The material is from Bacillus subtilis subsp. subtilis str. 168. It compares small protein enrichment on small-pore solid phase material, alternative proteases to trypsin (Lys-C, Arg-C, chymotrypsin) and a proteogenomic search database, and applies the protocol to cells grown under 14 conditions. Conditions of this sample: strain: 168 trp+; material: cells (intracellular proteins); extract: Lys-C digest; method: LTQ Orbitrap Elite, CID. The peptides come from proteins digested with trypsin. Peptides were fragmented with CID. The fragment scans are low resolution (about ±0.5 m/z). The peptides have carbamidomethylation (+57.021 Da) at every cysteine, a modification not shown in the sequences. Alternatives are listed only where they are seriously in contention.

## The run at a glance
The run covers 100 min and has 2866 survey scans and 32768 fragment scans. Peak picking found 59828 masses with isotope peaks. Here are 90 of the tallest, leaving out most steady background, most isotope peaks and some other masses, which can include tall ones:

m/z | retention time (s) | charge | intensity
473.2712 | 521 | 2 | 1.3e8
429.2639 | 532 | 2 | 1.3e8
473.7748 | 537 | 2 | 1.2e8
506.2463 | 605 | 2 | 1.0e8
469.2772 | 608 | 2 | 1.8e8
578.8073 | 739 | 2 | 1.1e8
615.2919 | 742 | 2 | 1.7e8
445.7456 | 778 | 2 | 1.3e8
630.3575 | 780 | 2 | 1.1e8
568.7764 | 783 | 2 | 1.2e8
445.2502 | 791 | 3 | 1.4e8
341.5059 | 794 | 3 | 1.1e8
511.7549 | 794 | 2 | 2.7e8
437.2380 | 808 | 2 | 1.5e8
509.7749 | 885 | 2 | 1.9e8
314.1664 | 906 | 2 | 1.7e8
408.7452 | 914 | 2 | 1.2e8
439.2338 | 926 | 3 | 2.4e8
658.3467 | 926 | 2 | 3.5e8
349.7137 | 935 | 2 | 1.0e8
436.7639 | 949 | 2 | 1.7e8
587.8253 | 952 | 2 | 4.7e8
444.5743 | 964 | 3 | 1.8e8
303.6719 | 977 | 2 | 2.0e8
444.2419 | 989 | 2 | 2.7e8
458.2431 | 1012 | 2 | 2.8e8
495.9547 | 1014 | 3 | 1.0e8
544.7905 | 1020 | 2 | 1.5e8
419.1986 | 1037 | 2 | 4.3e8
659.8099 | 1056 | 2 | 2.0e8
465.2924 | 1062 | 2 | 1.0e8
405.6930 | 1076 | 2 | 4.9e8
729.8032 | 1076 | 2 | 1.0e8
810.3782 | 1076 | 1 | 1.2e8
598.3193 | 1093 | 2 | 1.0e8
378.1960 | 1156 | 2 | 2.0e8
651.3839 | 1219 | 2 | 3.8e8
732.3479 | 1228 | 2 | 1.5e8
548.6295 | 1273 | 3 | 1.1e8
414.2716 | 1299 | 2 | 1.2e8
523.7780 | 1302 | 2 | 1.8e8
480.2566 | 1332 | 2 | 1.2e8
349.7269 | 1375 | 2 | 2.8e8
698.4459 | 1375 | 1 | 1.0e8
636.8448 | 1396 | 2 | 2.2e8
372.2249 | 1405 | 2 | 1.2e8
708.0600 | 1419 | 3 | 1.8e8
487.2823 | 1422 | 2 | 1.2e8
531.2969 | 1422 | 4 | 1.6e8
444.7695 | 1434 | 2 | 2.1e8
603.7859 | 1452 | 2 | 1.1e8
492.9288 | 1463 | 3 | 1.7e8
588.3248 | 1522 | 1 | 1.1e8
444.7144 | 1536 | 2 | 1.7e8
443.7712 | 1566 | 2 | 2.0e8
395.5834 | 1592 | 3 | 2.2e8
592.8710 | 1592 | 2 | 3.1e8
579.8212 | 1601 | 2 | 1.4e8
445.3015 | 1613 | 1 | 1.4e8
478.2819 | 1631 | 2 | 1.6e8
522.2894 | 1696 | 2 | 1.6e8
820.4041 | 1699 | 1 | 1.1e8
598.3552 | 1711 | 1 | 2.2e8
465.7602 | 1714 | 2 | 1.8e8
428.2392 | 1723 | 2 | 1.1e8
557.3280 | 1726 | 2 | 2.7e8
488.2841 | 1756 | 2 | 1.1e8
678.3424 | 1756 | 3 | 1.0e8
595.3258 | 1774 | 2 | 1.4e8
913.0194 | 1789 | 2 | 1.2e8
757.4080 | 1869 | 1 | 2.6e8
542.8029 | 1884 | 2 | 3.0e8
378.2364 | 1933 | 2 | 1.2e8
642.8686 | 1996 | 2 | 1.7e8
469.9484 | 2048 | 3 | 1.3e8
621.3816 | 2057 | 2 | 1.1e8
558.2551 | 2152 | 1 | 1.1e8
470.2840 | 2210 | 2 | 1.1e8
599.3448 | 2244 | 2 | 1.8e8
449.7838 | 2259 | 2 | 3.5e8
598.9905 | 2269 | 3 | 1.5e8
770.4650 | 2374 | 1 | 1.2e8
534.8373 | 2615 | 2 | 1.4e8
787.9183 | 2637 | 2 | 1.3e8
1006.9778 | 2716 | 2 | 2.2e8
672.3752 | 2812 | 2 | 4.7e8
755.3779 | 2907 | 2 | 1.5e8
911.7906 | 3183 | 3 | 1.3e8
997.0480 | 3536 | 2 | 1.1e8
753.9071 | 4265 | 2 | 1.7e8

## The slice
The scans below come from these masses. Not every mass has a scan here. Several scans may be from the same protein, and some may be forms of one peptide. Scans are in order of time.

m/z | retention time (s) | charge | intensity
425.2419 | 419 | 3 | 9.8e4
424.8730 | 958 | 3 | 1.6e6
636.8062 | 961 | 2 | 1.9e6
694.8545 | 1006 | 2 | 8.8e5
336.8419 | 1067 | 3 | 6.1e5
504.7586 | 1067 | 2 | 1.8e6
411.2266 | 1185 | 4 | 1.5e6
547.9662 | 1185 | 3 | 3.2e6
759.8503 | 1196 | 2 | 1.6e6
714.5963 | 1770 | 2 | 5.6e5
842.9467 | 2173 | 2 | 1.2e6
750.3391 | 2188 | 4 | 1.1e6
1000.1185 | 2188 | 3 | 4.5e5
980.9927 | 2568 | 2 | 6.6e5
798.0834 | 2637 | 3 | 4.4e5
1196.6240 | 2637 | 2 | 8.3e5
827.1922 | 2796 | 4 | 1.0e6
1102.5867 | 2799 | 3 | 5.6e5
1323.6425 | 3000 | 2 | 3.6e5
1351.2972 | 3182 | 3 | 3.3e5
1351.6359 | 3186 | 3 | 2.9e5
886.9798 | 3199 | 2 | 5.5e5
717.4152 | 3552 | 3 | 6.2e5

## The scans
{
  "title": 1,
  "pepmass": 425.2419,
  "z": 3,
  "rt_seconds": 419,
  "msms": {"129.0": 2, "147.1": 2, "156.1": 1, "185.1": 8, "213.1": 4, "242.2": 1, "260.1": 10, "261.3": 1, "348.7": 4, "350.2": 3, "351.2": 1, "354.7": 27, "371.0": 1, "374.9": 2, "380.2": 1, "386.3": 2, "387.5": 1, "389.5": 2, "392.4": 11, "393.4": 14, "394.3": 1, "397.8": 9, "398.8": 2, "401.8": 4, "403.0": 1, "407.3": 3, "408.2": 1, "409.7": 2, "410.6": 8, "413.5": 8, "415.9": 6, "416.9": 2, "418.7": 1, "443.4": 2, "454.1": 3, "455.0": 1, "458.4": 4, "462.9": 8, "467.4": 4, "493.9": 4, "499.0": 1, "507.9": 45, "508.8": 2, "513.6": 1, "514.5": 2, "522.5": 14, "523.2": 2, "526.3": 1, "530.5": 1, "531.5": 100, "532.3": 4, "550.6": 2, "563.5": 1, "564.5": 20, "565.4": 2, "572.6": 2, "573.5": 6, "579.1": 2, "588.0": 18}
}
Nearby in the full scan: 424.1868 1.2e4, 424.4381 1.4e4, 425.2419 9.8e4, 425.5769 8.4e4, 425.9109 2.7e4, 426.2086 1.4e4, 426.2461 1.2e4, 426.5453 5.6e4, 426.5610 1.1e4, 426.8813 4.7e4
Likeliest peptide: VLHQNRHELK 0.99
Ions assigned: 129.0 [y(1)-H2O], 185.1 [a(2)], 213.1 [b(2)], 260.1 [y(2)], 350.2 [b(3)], 351.2 [b(3) isotope], 354.7 [y(8)+++], 392.4 [y(9)+++], 443.4 [b(7)++], 462.9 [y(7)++], 507.9 [b(8)++], 522.5 [y(8)-H2O++], 531.5 [y(8)++], 564.5 [b(9)++], 588.0 [y(9)++]

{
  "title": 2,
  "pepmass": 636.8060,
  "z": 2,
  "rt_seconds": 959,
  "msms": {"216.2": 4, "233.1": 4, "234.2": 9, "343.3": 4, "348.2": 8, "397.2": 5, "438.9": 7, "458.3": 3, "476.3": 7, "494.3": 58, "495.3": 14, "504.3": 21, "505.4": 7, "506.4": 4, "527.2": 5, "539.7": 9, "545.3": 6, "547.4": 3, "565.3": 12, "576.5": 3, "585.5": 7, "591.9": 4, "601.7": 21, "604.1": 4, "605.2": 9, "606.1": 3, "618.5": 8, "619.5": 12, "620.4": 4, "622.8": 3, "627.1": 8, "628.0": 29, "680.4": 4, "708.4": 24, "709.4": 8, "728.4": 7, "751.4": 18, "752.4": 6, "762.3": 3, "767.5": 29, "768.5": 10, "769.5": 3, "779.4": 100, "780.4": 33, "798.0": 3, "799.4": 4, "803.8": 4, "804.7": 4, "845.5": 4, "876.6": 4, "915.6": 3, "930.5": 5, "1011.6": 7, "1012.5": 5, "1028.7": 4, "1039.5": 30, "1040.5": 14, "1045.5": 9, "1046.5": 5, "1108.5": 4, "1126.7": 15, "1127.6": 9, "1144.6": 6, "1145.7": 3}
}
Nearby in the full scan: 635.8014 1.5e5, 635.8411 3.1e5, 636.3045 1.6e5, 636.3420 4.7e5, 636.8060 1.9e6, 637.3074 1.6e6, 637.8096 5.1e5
Likeliest peptide: ARDMAYAPYSK 0.99
Ions assigned: 216.2 [y(2)-H2O], 234.2 [y(2)], 343.3 [b(3)], 397.2 [y(3)], 476.3 [y(4)-H2O], 494.3 [y(4)], 495.3 [y(4) isotope], 545.3 [b(5)], 547.4 [y(5)-H2O], 565.3 [y(5)], 601.7 [y(10)++], 628.0 [precursor-H2O++], 708.4 [b(6)], 709.4 [b(6) isotope], 728.4 [y(6)], 751.4 [a(7)], 762.3 [b(7)-NH3], 779.4 [b(7)], 780.4 [b(7) isotope], 799.4 [y(7)], 930.5 [y(8)], 1039.5 [b(9)], 1040.5 [b(9) isotope], 1045.5 [y(9)], 1046.5 [y(9) isotope], 1108.5 [b(10)-H2O], 1126.7 [b(10)], 1127.6 [b(10) isotope]

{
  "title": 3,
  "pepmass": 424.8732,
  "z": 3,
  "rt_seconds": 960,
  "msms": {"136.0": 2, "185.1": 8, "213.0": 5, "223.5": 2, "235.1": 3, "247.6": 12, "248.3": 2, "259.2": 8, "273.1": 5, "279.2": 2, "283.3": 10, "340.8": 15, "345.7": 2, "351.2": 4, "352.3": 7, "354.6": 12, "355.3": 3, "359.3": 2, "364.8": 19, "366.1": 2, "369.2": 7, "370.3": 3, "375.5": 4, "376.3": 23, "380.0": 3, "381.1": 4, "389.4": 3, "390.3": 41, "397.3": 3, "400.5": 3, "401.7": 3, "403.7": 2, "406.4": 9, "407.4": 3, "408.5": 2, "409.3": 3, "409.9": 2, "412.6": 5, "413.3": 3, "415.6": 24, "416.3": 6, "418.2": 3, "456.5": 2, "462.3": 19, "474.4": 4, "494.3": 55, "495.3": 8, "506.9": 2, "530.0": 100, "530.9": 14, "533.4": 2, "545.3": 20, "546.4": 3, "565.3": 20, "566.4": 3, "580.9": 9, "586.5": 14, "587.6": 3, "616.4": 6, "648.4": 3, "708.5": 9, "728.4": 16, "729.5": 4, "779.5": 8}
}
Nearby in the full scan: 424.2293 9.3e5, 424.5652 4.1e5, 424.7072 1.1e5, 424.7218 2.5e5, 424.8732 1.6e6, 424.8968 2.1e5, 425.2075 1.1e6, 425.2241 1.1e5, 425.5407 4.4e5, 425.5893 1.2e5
The same neutral mass as scan 2, at another charge and at about the same time. The peaks in common include that scan's b(5), b(6), b(7), y(3), y(4), y(5) and y(6).
Likeliest peptide: ARDMAYAPYSK 0.99
Ions assigned: 136.0 [imm. Y], 273.1 [b(5)++], 283.3 [y(5)++], 354.6 [b(6)++], 364.8 [y(6)++], 390.3 [b(7)++], 397.3 [y(3)], 474.4 [b(4)], 494.3 [y(4)], 495.3 [y(4) isotope], 545.3 [b(5)], 546.4 [b(5) isotope], 565.3 [y(5)], 566.4 [y(5) isotope], 708.5 [b(6)], 728.4 [y(6)], 729.5 [y(6) isotope], 779.5 [b(7)]

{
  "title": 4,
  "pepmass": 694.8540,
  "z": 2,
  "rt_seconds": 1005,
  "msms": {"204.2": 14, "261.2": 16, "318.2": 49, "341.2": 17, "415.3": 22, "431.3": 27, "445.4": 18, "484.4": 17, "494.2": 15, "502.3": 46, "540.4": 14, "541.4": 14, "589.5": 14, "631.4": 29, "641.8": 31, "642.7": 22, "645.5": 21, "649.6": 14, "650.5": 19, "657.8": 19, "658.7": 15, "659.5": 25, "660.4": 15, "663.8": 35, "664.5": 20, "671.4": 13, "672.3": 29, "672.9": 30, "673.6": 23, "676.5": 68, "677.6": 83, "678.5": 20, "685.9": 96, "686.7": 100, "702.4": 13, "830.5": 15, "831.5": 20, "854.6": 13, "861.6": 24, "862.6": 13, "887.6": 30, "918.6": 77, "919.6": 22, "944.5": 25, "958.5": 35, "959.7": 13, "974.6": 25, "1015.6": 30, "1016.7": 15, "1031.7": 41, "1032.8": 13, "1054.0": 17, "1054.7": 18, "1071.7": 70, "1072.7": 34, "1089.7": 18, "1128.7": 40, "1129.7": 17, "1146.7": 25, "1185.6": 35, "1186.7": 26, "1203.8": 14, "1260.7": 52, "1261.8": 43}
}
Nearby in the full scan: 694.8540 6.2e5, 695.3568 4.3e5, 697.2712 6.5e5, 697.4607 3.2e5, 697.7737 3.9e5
Likeliest peptide: unassigned

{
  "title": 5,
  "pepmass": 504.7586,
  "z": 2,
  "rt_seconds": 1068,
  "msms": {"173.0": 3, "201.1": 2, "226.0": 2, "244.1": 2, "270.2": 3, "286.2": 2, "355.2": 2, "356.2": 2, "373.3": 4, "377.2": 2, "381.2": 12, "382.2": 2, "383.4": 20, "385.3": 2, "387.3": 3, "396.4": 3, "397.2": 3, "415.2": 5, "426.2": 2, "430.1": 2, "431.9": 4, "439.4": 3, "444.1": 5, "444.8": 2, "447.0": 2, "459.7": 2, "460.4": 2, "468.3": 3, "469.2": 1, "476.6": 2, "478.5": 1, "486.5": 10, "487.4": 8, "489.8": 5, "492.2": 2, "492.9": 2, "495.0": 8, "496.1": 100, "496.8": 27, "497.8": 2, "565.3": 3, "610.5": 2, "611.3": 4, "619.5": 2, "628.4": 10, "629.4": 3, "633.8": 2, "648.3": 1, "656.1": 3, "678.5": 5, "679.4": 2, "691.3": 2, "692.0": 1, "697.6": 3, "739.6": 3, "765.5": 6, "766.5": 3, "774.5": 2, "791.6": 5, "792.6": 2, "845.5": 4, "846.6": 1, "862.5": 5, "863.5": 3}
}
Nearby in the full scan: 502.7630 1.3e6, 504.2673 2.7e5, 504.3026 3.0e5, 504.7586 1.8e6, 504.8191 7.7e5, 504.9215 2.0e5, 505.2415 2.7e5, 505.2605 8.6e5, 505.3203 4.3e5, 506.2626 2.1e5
Likeliest peptide: QDIRDYAK 0.98
Ions assigned: 381.2 [y(3)], 382.2 [y(3) isotope], 383.4 [y(6)++], 496.1 [precursor-H2O++], 611.3 [b(5)-NH3], 628.4 [b(5)], 629.4 [b(5) isotope], 765.5 [y(6)], 766.5 [y(6) isotope], 774.5 [b(6)-NH3], 845.5 [b(7)-NH3], 846.6 [b(7)-NH3 isotope]

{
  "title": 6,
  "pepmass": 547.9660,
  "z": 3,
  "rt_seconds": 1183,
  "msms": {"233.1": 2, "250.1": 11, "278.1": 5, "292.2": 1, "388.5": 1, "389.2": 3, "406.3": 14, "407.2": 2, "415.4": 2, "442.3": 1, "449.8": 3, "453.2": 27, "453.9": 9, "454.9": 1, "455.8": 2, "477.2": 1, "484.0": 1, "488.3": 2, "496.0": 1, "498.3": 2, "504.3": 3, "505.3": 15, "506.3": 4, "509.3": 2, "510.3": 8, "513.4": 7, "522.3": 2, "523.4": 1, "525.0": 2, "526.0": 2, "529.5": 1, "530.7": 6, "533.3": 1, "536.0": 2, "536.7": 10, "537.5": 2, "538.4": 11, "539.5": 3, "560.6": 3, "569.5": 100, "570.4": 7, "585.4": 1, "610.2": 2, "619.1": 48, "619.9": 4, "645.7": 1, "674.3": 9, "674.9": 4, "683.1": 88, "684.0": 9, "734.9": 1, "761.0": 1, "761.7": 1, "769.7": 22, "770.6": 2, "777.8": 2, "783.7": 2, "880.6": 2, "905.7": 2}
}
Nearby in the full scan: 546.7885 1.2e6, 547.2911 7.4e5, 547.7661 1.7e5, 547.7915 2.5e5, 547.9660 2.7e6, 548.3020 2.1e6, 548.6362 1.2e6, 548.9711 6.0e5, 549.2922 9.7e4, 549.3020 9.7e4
Likeliest peptide: NYQVPVEVRPERR 0.90
Ions assigned: 250.1 [a(2)], 278.1 [b(2)], 389.2 [b(3)-NH3], 406.3 [b(3)], 407.2 [b(3) isotope], 505.3 [b(4)], 506.3 [b(4) isotope], 569.5 [y(9)++], 619.1 [y(10)++], 674.3 [y(11)-H2O++ or y(11)-NH3++], 683.1 [y(11)++]

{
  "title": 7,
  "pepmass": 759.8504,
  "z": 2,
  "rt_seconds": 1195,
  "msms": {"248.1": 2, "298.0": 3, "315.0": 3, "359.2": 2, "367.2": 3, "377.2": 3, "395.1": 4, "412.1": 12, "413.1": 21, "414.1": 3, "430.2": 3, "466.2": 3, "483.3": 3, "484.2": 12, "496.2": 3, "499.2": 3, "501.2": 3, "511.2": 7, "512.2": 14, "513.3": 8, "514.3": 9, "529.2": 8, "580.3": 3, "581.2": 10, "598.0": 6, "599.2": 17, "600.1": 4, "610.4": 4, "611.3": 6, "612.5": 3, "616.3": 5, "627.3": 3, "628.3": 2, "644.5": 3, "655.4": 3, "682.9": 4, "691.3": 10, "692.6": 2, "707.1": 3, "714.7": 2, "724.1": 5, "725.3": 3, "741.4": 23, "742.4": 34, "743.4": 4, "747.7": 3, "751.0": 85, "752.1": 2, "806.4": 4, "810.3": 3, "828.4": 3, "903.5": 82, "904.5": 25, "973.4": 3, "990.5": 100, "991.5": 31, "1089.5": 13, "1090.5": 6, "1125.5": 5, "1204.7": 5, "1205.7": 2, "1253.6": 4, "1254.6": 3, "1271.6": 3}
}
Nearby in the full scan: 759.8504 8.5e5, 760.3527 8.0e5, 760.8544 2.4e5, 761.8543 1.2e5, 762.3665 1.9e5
Likeliest peptide: QGEDVSPDSNIETK 0.99
Ions assigned: 248.1 [y(2)], 298.0 [b(3)-NH3], 359.2 [y(3)-H2O], 377.2 [y(3)], 412.1 [b(4)-H2O], 413.1 [b(4)-NH3], 414.1 [b(4)-NH3 isotope], 430.2 [b(4)], 501.2 [a(5)], 511.2 [b(5)-H2O], 512.2 [b(5)-NH3], 529.2 [b(5)], 599.2 [b(6)-NH3], 600.1 [b(6)-NH3 isotope], 616.3 [b(6)], 691.3 [y(6)], 751.0 [precursor-H2O++], 806.4 [y(7)], 810.3 [b(8)-H2O], 828.4 [b(8)], 903.5 [y(8)], 904.5 [y(8) isotope], 973.4 [y(9)-NH3], 990.5 [y(9)], 991.5 [y(9) isotope], 1089.5 [y(10)], 1090.5 [y(10) isotope], 1125.5 [b(11)-NH3], 1204.7 [y(11)], 1205.7 [y(11) isotope], 1253.6 [b(12)-H2O], 1271.6 [b(12)]

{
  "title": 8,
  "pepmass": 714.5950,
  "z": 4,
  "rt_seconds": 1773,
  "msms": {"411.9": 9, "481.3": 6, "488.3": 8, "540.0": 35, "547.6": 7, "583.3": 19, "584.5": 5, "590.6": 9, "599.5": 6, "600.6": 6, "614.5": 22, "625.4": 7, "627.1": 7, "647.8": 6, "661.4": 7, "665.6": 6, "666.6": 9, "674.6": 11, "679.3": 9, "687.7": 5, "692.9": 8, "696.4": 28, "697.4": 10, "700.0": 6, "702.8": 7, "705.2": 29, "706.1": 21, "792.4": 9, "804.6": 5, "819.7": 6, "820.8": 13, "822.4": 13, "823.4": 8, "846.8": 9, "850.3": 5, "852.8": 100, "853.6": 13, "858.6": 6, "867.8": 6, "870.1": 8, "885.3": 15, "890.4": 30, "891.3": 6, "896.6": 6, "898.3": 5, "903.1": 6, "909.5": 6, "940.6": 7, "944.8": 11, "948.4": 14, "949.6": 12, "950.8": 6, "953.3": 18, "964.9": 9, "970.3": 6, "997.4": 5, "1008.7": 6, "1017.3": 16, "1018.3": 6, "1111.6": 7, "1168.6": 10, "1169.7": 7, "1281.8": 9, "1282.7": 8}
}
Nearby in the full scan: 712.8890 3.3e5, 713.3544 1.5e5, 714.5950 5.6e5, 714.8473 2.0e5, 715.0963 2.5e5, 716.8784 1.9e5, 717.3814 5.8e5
Likeliest peptide: WITERGDVEEYEGRAIKPEDNGYK at M+1 0.80 or WITERGDVEEYEGRAIKPEDN(+0.98)GYK 0.20
Either deamidation, or the instrument picked a heavier isotope.
Ions assigned, taking the likeliest candidate: 411.9 [y(7)++], 481.3 [y(4)], 590.6 [y(15)+++], 666.6 [y(17)+++], 674.6 [y(12)++], 792.4 [b(20)+++], 820.8 [y(14)++], 822.4 [y(7)], 823.4 [y(7) isotope], 852.8 [y(22)+++], 885.3 [y(15)++], 890.4 [y(23)+++], 896.6 [b(15)++], 953.3 [b(16)++], 1017.3 [b(17)++]

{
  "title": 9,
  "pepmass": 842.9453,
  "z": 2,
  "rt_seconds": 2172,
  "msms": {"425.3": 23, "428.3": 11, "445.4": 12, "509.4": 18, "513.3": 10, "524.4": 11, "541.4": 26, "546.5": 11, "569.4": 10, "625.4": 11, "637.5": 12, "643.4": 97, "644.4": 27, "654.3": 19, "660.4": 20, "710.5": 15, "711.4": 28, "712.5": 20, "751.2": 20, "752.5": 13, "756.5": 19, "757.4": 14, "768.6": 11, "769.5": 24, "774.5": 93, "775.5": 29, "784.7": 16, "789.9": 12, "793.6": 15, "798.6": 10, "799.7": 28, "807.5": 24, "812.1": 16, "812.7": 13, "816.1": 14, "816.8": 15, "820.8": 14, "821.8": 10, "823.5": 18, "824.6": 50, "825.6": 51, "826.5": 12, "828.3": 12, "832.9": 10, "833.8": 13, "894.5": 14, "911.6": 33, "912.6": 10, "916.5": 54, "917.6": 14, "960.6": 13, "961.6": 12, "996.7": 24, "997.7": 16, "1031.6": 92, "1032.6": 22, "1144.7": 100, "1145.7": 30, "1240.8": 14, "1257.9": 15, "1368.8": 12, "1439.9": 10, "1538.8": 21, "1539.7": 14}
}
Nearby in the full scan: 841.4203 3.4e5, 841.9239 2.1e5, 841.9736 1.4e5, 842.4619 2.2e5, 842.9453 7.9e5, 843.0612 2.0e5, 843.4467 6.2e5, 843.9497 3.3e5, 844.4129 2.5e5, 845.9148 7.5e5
Likeliest peptide: LANEILDAANNTGAAVK 0.99
Ions assigned: 428.3 [b(4)], 445.4 [y(5)], 513.3 [a(5)], 524.4 [b(5)-NH3], 541.4 [b(5)], 546.5 [y(6)], 637.5 [b(6)-NH3], 643.4 [y(7)-NH3], 644.4 [y(7)-NH3 isotope], 654.3 [b(6)], 660.4 [y(7)], 752.5 [b(7)-NH3], 756.5 [y(8)-H2O], 769.5 [b(7)], 774.5 [y(8)], 775.5 [y(8) isotope], 823.5 [b(8)-NH3], 894.5 [b(9)-NH3], 911.6 [b(9)], 912.6 [b(9) isotope], 916.5 [y(10)], 917.6 [y(10) isotope], 1031.6 [y(11)], 1032.6 [y(11) isotope], 1144.7 [y(12)], 1145.7 [y(12) isotope], 1257.9 [y(13)], 1368.8 [b(14)], 1439.9 [b(15)], 1538.8 [b(16)], 1539.7 [b(16) isotope]

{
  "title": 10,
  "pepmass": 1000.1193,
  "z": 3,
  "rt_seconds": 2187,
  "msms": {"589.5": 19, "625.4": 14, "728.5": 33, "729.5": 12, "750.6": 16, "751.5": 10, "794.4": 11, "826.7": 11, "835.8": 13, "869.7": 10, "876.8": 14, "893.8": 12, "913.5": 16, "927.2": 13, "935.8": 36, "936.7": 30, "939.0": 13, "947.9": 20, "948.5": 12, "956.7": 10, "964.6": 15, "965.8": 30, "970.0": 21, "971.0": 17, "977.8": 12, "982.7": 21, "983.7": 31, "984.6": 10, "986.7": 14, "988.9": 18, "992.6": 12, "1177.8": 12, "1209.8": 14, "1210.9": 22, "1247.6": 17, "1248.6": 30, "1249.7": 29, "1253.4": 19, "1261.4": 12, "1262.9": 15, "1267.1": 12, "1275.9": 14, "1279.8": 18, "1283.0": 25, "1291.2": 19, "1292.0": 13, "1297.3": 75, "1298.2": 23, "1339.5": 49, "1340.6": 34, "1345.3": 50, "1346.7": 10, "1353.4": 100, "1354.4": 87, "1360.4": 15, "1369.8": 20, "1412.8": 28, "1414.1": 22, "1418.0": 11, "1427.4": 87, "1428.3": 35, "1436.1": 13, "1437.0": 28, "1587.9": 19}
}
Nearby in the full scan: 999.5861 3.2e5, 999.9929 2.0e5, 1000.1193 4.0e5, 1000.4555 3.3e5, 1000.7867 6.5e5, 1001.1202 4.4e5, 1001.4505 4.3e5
Likeliest peptide: VYRGCNIENAAYSMCNCAERTALFK 0.90
Ions assigned: 589.5 [b(10)++], 794.4 [y(13)++], 935.8 [y(8)], 964.6 [a(8)], 992.6 [b(8)], 1177.8 [b(10)], 1209.8 [y(10)], 1210.9 [b(20)++], 1248.6 [b(11)], 1249.7 [b(11) isotope], 1261.4 [b(21)++], 1353.4 [b(23)++], 1369.8 [y(11)], 1418.0 [b(24)-H2O++], 1587.9 [y(13)]

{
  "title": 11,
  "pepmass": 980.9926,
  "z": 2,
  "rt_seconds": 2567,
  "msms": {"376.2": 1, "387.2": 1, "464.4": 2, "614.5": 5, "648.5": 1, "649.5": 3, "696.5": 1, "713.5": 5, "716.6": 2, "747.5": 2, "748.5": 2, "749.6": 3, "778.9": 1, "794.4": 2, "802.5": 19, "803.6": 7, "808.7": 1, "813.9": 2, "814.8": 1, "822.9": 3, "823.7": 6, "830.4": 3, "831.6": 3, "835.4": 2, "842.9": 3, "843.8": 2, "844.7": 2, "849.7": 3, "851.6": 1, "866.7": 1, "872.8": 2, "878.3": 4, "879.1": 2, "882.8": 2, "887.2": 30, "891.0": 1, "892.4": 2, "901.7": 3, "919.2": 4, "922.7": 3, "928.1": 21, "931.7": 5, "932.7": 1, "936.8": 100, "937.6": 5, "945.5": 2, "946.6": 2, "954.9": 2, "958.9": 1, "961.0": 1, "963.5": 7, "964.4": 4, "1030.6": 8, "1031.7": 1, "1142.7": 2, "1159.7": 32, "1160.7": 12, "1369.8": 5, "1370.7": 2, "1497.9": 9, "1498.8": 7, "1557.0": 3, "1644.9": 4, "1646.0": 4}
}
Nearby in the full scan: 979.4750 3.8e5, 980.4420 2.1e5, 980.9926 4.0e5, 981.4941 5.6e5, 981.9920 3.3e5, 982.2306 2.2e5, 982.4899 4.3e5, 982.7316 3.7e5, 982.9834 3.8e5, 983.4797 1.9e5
Likeliest peptide: HVPAPVDNAEEPLQFQVA 0.99
Ions assigned: 464.4 [y(4)], 749.6 [b(14)++], 802.5 [y(7)], 803.6 [y(7) isotope], 830.4 [b(8)], 887.2 [b(16)++], 901.7 [b(9)], 931.7 [y(8)], 932.7 [y(8) isotope], 936.8 [b(17)++], 1030.6 [b(10)], 1031.7 [b(10) isotope], 1159.7 [b(11)], 1160.7 [b(11) isotope], 1369.8 [b(13)], 1370.7 [b(13) isotope], 1497.9 [b(14)], 1498.8 [b(14) isotope], 1557.0 [y(14)], 1644.9 [b(15)], 1646.0 [b(15) isotope]

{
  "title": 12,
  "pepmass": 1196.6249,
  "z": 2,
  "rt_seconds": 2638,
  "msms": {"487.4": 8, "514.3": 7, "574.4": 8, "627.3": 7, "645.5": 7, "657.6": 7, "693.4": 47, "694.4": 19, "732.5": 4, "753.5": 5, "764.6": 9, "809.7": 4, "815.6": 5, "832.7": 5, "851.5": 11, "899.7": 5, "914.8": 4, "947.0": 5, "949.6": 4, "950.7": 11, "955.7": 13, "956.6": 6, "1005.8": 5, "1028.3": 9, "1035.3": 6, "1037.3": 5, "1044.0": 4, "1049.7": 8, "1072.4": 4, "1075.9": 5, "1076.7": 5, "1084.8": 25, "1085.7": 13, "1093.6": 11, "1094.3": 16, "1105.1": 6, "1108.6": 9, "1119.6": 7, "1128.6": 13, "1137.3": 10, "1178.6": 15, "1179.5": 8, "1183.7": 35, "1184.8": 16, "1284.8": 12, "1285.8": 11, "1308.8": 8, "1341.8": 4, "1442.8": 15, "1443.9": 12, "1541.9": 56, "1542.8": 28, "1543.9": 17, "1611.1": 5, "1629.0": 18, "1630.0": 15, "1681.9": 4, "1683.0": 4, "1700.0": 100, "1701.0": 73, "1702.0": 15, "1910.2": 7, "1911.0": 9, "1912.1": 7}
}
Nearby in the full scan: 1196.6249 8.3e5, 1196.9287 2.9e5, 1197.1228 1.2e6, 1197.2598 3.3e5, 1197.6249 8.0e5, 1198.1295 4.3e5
Likeliest peptide: LAQIGNRSDEVTGTVSAPIYLST 0.99
Ions assigned: 693.4 [y(6)], 694.4 [y(6) isotope], 753.5 [b(7)], 764.6 [y(7)], 851.5 [y(8)], 950.7 [y(9)], 955.7 [b(9)], 956.6 [b(9) isotope], 1037.3 [b(20)++], 1084.8 [b(10)], 1085.7 [b(10) isotope], 1108.6 [y(11)], 1137.3 [b(22)++], 1183.7 [b(11)], 1184.8 [b(11) isotope], 1284.8 [b(12)], 1285.8 [b(12) isotope], 1308.8 [y(13)], 1341.8 [b(13)], 1442.8 [b(14)], 1443.9 [b(14) isotope], 1541.9 [b(15)], 1542.8 [b(15) isotope], 1611.1 [b(16)-H2O], 1629.0 [b(16)], 1630.0 [b(16) isotope], 1681.9 [b(17)-H2O], 1700.0 [b(17)], 1701.0 [b(17) isotope]

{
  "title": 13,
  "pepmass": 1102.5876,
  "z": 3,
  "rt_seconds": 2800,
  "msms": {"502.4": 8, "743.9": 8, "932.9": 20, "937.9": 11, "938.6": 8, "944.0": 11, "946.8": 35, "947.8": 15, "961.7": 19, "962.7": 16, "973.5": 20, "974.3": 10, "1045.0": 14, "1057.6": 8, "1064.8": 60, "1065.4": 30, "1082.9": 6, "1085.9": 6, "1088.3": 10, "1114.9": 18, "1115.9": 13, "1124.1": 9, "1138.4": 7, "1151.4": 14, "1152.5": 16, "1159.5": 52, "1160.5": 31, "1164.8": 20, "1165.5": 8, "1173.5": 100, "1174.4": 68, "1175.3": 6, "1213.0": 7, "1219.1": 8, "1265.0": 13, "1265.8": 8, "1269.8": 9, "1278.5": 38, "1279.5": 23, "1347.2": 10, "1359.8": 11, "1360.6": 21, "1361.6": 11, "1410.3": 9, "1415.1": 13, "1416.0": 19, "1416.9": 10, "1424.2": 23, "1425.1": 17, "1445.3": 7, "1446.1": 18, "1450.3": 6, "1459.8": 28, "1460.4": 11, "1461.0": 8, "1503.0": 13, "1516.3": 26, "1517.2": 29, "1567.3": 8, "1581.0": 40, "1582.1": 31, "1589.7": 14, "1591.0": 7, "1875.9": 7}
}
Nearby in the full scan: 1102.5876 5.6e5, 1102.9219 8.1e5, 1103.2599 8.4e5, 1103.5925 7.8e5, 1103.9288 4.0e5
Likeliest peptide: DIHTTREWIIRNCPVPVGTVPIYQALEK 0.90
Ions assigned: 946.8 [b(15)++], 961.7 [y(8)], 973.5 [b(25)+++], 1045.0 [b(17)++], 1152.5 [b(9)], 1173.5 [b(20)++], 1278.5 [b(22)++], 1359.8 [b(23)++], 1424.2 [b(24)++], 1450.3 [b(25)-H2O++], 1516.3 [b(26)++]

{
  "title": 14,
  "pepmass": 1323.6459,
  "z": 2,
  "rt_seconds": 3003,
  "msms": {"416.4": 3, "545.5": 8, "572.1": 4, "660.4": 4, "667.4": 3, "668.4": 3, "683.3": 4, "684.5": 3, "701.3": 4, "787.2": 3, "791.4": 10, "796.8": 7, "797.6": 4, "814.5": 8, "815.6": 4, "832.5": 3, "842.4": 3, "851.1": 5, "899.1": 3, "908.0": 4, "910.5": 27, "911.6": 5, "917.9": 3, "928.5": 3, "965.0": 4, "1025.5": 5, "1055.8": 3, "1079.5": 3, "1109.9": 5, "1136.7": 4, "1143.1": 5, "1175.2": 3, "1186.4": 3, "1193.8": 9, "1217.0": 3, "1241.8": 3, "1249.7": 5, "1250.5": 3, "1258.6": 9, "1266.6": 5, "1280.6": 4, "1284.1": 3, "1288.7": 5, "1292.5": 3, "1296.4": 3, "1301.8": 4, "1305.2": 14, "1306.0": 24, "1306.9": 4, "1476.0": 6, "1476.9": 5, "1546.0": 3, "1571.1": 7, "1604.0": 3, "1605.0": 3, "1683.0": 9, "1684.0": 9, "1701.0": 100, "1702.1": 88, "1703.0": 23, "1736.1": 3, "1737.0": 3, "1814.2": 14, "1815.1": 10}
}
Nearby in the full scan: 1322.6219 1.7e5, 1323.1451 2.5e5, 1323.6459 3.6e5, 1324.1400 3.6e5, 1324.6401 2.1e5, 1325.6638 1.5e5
Likeliest peptide: EMTVEELLPGAFSSEDLHDERKL at M+1 0.99
Ions assigned: 416.4 [y(3)], 545.5 [y(4)], 660.4 [y(5)], 701.3 [b(6)-H2O], 814.5 [b(7)-H2O], 815.6 [b(7)-H2O isotope], 832.5 [b(7)], 851.1 [y(15)++], 910.5 [y(7)], 911.6 [y(7) isotope], 1136.7 [y(9)-H2O], 1241.8 [y(10)], 1258.6 [y(22)++], 1476.0 [y(12)], 1476.9 [y(12) isotope], 1604.0 [y(14)], 1605.0 [y(14) isotope], 1683.0 [y(15)-H2O], 1684.0 [y(15)-H2O isotope], 1701.0 [y(15)], 1702.1 [y(15) isotope], 1814.2 [y(16)], 1815.1 [y(16) isotope]

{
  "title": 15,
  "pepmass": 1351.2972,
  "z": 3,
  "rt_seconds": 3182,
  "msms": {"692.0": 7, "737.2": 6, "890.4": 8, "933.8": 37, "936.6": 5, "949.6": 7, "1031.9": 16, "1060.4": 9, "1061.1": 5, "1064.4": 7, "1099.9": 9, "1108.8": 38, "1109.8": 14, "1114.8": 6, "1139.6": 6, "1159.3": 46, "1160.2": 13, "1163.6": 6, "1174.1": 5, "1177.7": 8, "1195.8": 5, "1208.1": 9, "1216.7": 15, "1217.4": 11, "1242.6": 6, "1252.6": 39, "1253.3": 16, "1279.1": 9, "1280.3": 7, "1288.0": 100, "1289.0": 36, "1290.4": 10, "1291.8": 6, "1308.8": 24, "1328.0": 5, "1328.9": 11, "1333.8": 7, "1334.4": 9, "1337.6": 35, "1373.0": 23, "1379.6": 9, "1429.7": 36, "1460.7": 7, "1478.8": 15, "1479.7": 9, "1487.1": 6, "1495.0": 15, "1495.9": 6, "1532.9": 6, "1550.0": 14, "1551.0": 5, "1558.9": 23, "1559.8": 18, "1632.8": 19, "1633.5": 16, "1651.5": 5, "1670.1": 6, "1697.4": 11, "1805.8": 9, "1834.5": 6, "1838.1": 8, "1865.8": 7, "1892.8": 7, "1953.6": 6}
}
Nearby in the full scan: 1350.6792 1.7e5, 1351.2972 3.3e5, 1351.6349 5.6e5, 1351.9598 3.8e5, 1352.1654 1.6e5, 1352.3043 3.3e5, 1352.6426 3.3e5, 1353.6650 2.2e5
Likeliest peptide: AVSEGDTEFQMLAVAADTPGPVSPCGACRQVISELCTK 0.90
Ions assigned: 933.8 [y(16)++], 936.6 [b(9)], 949.6 [y(8)], 1031.9 [y(18)++], 1060.4 [y(19)++], 1064.4 [b(10)], 1099.9 [y(20)-H2O++], 1108.8 [y(20)++], 1159.3 [y(21)++], 1195.8 [b(11)], 1216.7 [y(22)++ or y(10)-NH3], 1252.6 [y(23)++], 1288.0 [y(24)++], 1308.8 [b(12)], 1328.0 [y(37)+++], 1337.6 [y(25)++], 1373.0 [y(26)++], 1379.6 [b(13)], 1429.7 [y(27)++], 1460.7 [b(14)-H2O], 1478.8 [b(14)], 1479.7 [b(14) isotope], 1495.0 [y(28)++], 1532.9 [b(15)-NH3], 1550.0 [b(15)], 1551.0 [b(15) isotope], 1558.9 [y(29)++], 1632.8 [y(30)++], 1953.6 [b(37)++]

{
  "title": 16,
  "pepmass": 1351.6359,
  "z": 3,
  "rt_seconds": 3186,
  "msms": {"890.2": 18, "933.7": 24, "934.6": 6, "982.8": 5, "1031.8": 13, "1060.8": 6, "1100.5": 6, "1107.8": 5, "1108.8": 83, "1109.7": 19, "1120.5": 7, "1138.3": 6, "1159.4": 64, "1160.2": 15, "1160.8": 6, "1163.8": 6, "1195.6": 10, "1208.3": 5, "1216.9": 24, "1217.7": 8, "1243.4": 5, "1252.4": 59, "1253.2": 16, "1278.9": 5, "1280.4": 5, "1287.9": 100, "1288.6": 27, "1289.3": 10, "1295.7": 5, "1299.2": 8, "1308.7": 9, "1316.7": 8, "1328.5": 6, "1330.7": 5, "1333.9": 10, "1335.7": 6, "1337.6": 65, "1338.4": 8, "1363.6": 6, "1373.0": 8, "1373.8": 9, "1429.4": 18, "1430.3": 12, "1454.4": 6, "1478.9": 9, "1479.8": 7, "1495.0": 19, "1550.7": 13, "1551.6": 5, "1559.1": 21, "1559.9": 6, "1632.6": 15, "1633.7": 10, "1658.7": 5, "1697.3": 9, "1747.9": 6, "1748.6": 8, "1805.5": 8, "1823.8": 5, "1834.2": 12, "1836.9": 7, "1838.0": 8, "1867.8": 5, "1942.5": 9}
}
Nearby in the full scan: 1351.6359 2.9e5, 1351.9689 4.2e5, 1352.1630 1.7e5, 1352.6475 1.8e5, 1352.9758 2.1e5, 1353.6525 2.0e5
Against scan 15, this peptide measures about 1.02 Da heavier. Shared peaks include scan 15's y(20)++, y(21)++, y(23)++, y(24)++, y(25)++, y(28)++, y(29)++ and y(30)++.
Likeliest peptide: AVSEGDTEFQMLAVAADTPGPVSPCGACRQ(+0.98)VISELCTK 0.80
Ions assigned: 1060.8 [y(19)++], 1108.8 [y(20)++], 1159.4 [y(21)++], 1195.6 [b(11)], 1216.9 [y(22)++ or y(34)-H2O+++], 1252.4 [y(23)++], 1287.9 [y(24)++], 1308.7 [b(12)], 1337.6 [y(25)++], 1478.9 [b(14)], 1479.8 [b(14) isotope], 1495.0 [y(28)++], 1550.7 [y(29)-NH3++ or y(29)-H2O++], 1559.1 [y(29)++], 1632.6 [y(30)++], 1697.3 [y(31)++], 1747.9 [y(32)++], 1805.5 [y(33)++], 1834.2 [y(34)++], 1836.9 [b(18)], 1838.0 [b(18) isotope]

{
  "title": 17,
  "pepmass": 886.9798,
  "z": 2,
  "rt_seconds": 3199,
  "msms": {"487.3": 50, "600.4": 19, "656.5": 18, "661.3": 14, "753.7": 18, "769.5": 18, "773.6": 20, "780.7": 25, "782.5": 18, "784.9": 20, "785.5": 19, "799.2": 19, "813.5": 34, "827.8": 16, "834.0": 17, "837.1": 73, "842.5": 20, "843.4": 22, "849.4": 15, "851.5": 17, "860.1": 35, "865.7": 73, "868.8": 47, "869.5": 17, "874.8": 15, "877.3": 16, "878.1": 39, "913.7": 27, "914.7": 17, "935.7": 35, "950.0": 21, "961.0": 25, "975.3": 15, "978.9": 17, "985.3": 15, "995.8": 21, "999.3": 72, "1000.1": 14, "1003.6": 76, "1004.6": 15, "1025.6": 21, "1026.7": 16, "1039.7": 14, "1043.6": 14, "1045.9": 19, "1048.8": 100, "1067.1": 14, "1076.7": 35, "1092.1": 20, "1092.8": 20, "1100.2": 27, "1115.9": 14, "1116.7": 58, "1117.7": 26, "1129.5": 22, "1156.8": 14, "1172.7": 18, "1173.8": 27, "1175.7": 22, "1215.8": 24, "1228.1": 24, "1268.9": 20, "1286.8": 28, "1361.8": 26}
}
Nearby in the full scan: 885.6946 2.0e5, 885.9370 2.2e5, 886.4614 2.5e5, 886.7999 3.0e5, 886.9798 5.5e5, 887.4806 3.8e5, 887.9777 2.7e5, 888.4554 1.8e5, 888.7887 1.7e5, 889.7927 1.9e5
Likeliest peptide: QLGIGEVYAELLPQDK 0.90
Ions assigned: 487.3 [y(4)], 600.4 [y(5)], 842.5 [y(7)], 878.1 [precursor-H2O++], 913.7 [y(8) or b(9)-H2O], 1043.6 [b(10)-NH3], 1076.7 [y(9)], 1173.8 [b(11)], 1175.7 [y(10)], 1286.8 [b(12)], 1361.8 [y(12)]

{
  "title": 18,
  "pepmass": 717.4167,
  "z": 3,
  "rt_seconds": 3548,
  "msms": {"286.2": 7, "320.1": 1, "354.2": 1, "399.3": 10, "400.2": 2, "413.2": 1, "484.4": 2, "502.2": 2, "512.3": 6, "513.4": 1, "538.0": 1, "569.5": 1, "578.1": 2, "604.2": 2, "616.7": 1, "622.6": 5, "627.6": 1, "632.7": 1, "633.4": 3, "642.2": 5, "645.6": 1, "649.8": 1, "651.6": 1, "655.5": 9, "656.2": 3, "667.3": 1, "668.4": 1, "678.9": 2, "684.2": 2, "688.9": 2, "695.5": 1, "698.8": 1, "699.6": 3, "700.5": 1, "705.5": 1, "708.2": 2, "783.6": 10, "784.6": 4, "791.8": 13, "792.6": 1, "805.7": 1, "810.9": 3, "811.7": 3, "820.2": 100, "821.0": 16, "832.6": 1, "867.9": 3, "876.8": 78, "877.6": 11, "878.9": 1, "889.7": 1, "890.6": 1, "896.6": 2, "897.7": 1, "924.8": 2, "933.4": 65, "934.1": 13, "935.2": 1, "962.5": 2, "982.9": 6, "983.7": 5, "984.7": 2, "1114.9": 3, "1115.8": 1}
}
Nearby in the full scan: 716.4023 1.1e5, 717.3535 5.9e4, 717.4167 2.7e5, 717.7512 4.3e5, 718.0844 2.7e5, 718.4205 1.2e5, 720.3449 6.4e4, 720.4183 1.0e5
Likeliest peptide: DAVLIGSQIVSSLQHIVSRK 0.99
Ions assigned: 399.3 [b(4)], 400.2 [b(4) isotope], 512.3 [b(5)], 513.4 [b(5) isotope], 622.6 [y(17)+++], 633.4 [b(13)-H2O++], 655.5 [y(18)+++], 656.2 [b(7)], 684.2 [y(12)++], 791.8 [y(14)++], 820.2 [y(15)++], 876.8 [y(16)++], 933.4 [y(17)++], 962.5 [y(8)-H2O], 982.9 [y(18)++]

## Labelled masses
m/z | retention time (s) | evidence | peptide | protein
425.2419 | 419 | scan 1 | VLHQNRHELK | yhaA
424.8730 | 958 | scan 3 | ARDMAYAPYSK | cdd
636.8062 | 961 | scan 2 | ARDMAYAPYSK | cdd
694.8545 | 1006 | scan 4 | unlabelled | -
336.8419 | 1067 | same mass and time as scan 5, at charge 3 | QDIRDYAK | thiC
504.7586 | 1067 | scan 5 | QDIRDYAK | thiC
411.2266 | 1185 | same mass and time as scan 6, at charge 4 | NYQVPVEVRPERR | rpsG
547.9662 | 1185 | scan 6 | NYQVPVEVRPERR | rpsG
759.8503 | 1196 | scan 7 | QGEDVSPDSNIETK | lytA
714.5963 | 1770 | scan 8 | WITERGDVEEYEGRAIKPEDNGYK at M+1 (uncertain) | thiC
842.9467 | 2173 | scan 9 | LANEILDAANNTGAAVK | rpsG
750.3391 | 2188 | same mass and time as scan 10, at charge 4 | VYRGCNIENAAYSMCNCAERTALFK | cdd
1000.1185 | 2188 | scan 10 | VYRGCNIENAAYSMCNCAERTALFK | cdd
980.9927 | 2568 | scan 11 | HVPAPVDNAEEPLQFQVA | bipA
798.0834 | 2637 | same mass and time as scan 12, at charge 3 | LAQIGNRSDEVTGTVSAPIYLST | metI
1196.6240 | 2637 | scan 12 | LAQIGNRSDEVTGTVSAPIYLST | metI
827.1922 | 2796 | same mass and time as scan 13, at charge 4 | DIHTTREWIIRNCPVPVGTVPIYQALEK | thiC
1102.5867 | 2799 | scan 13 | DIHTTREWIIRNCPVPVGTVPIYQALEK | thiC
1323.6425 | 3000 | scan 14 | EMTVEELLPGAFSSEDLHDERKL at M+1 | cdd
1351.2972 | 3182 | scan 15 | AVSEGDTEFQMLAVAADTPGPVSPCGACRQVISELCTK | cdd
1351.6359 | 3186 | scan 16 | AVSEGDTEFQMLAVAADTPGPVSPCGACRQ(+0.98)VISELCTK (uncertain) | cdd, if the peptide is right
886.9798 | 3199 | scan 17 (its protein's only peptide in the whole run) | QLGIGEVYAELLPQDK | cadA (rests on one peptide)
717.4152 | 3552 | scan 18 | DAVLIGSQIVSSLQHIVSRK | yhaA

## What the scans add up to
- Scans 1 and 18: 2 peptides of Putative amidohydrolase YhaA (yhaA, O07598). These scans cover residues 123-132 and 212-231 of its 396 residues.
- Scans 2, 3, 10, 14 and 15: 4 peptides of Cytidine deaminase (cdd, P19079). These scans cover residues 13-23, 37-99 and 114-136 of its 136 residues. Scan 16 may belong here too.
- Scans 5, 8 and 13: 3 peptides of Phosphomethylpyrimidine synthase (thiC, P45740). These scans cover residues 85-108, 233-260 and 553-560 of its 590 residues.
- Scans 6 and 9: 2 peptides of Small ribosomal subunit protein uS7 (rpsG, P21469). These scans cover residues 84-96 and 120-136 of its 156 residues.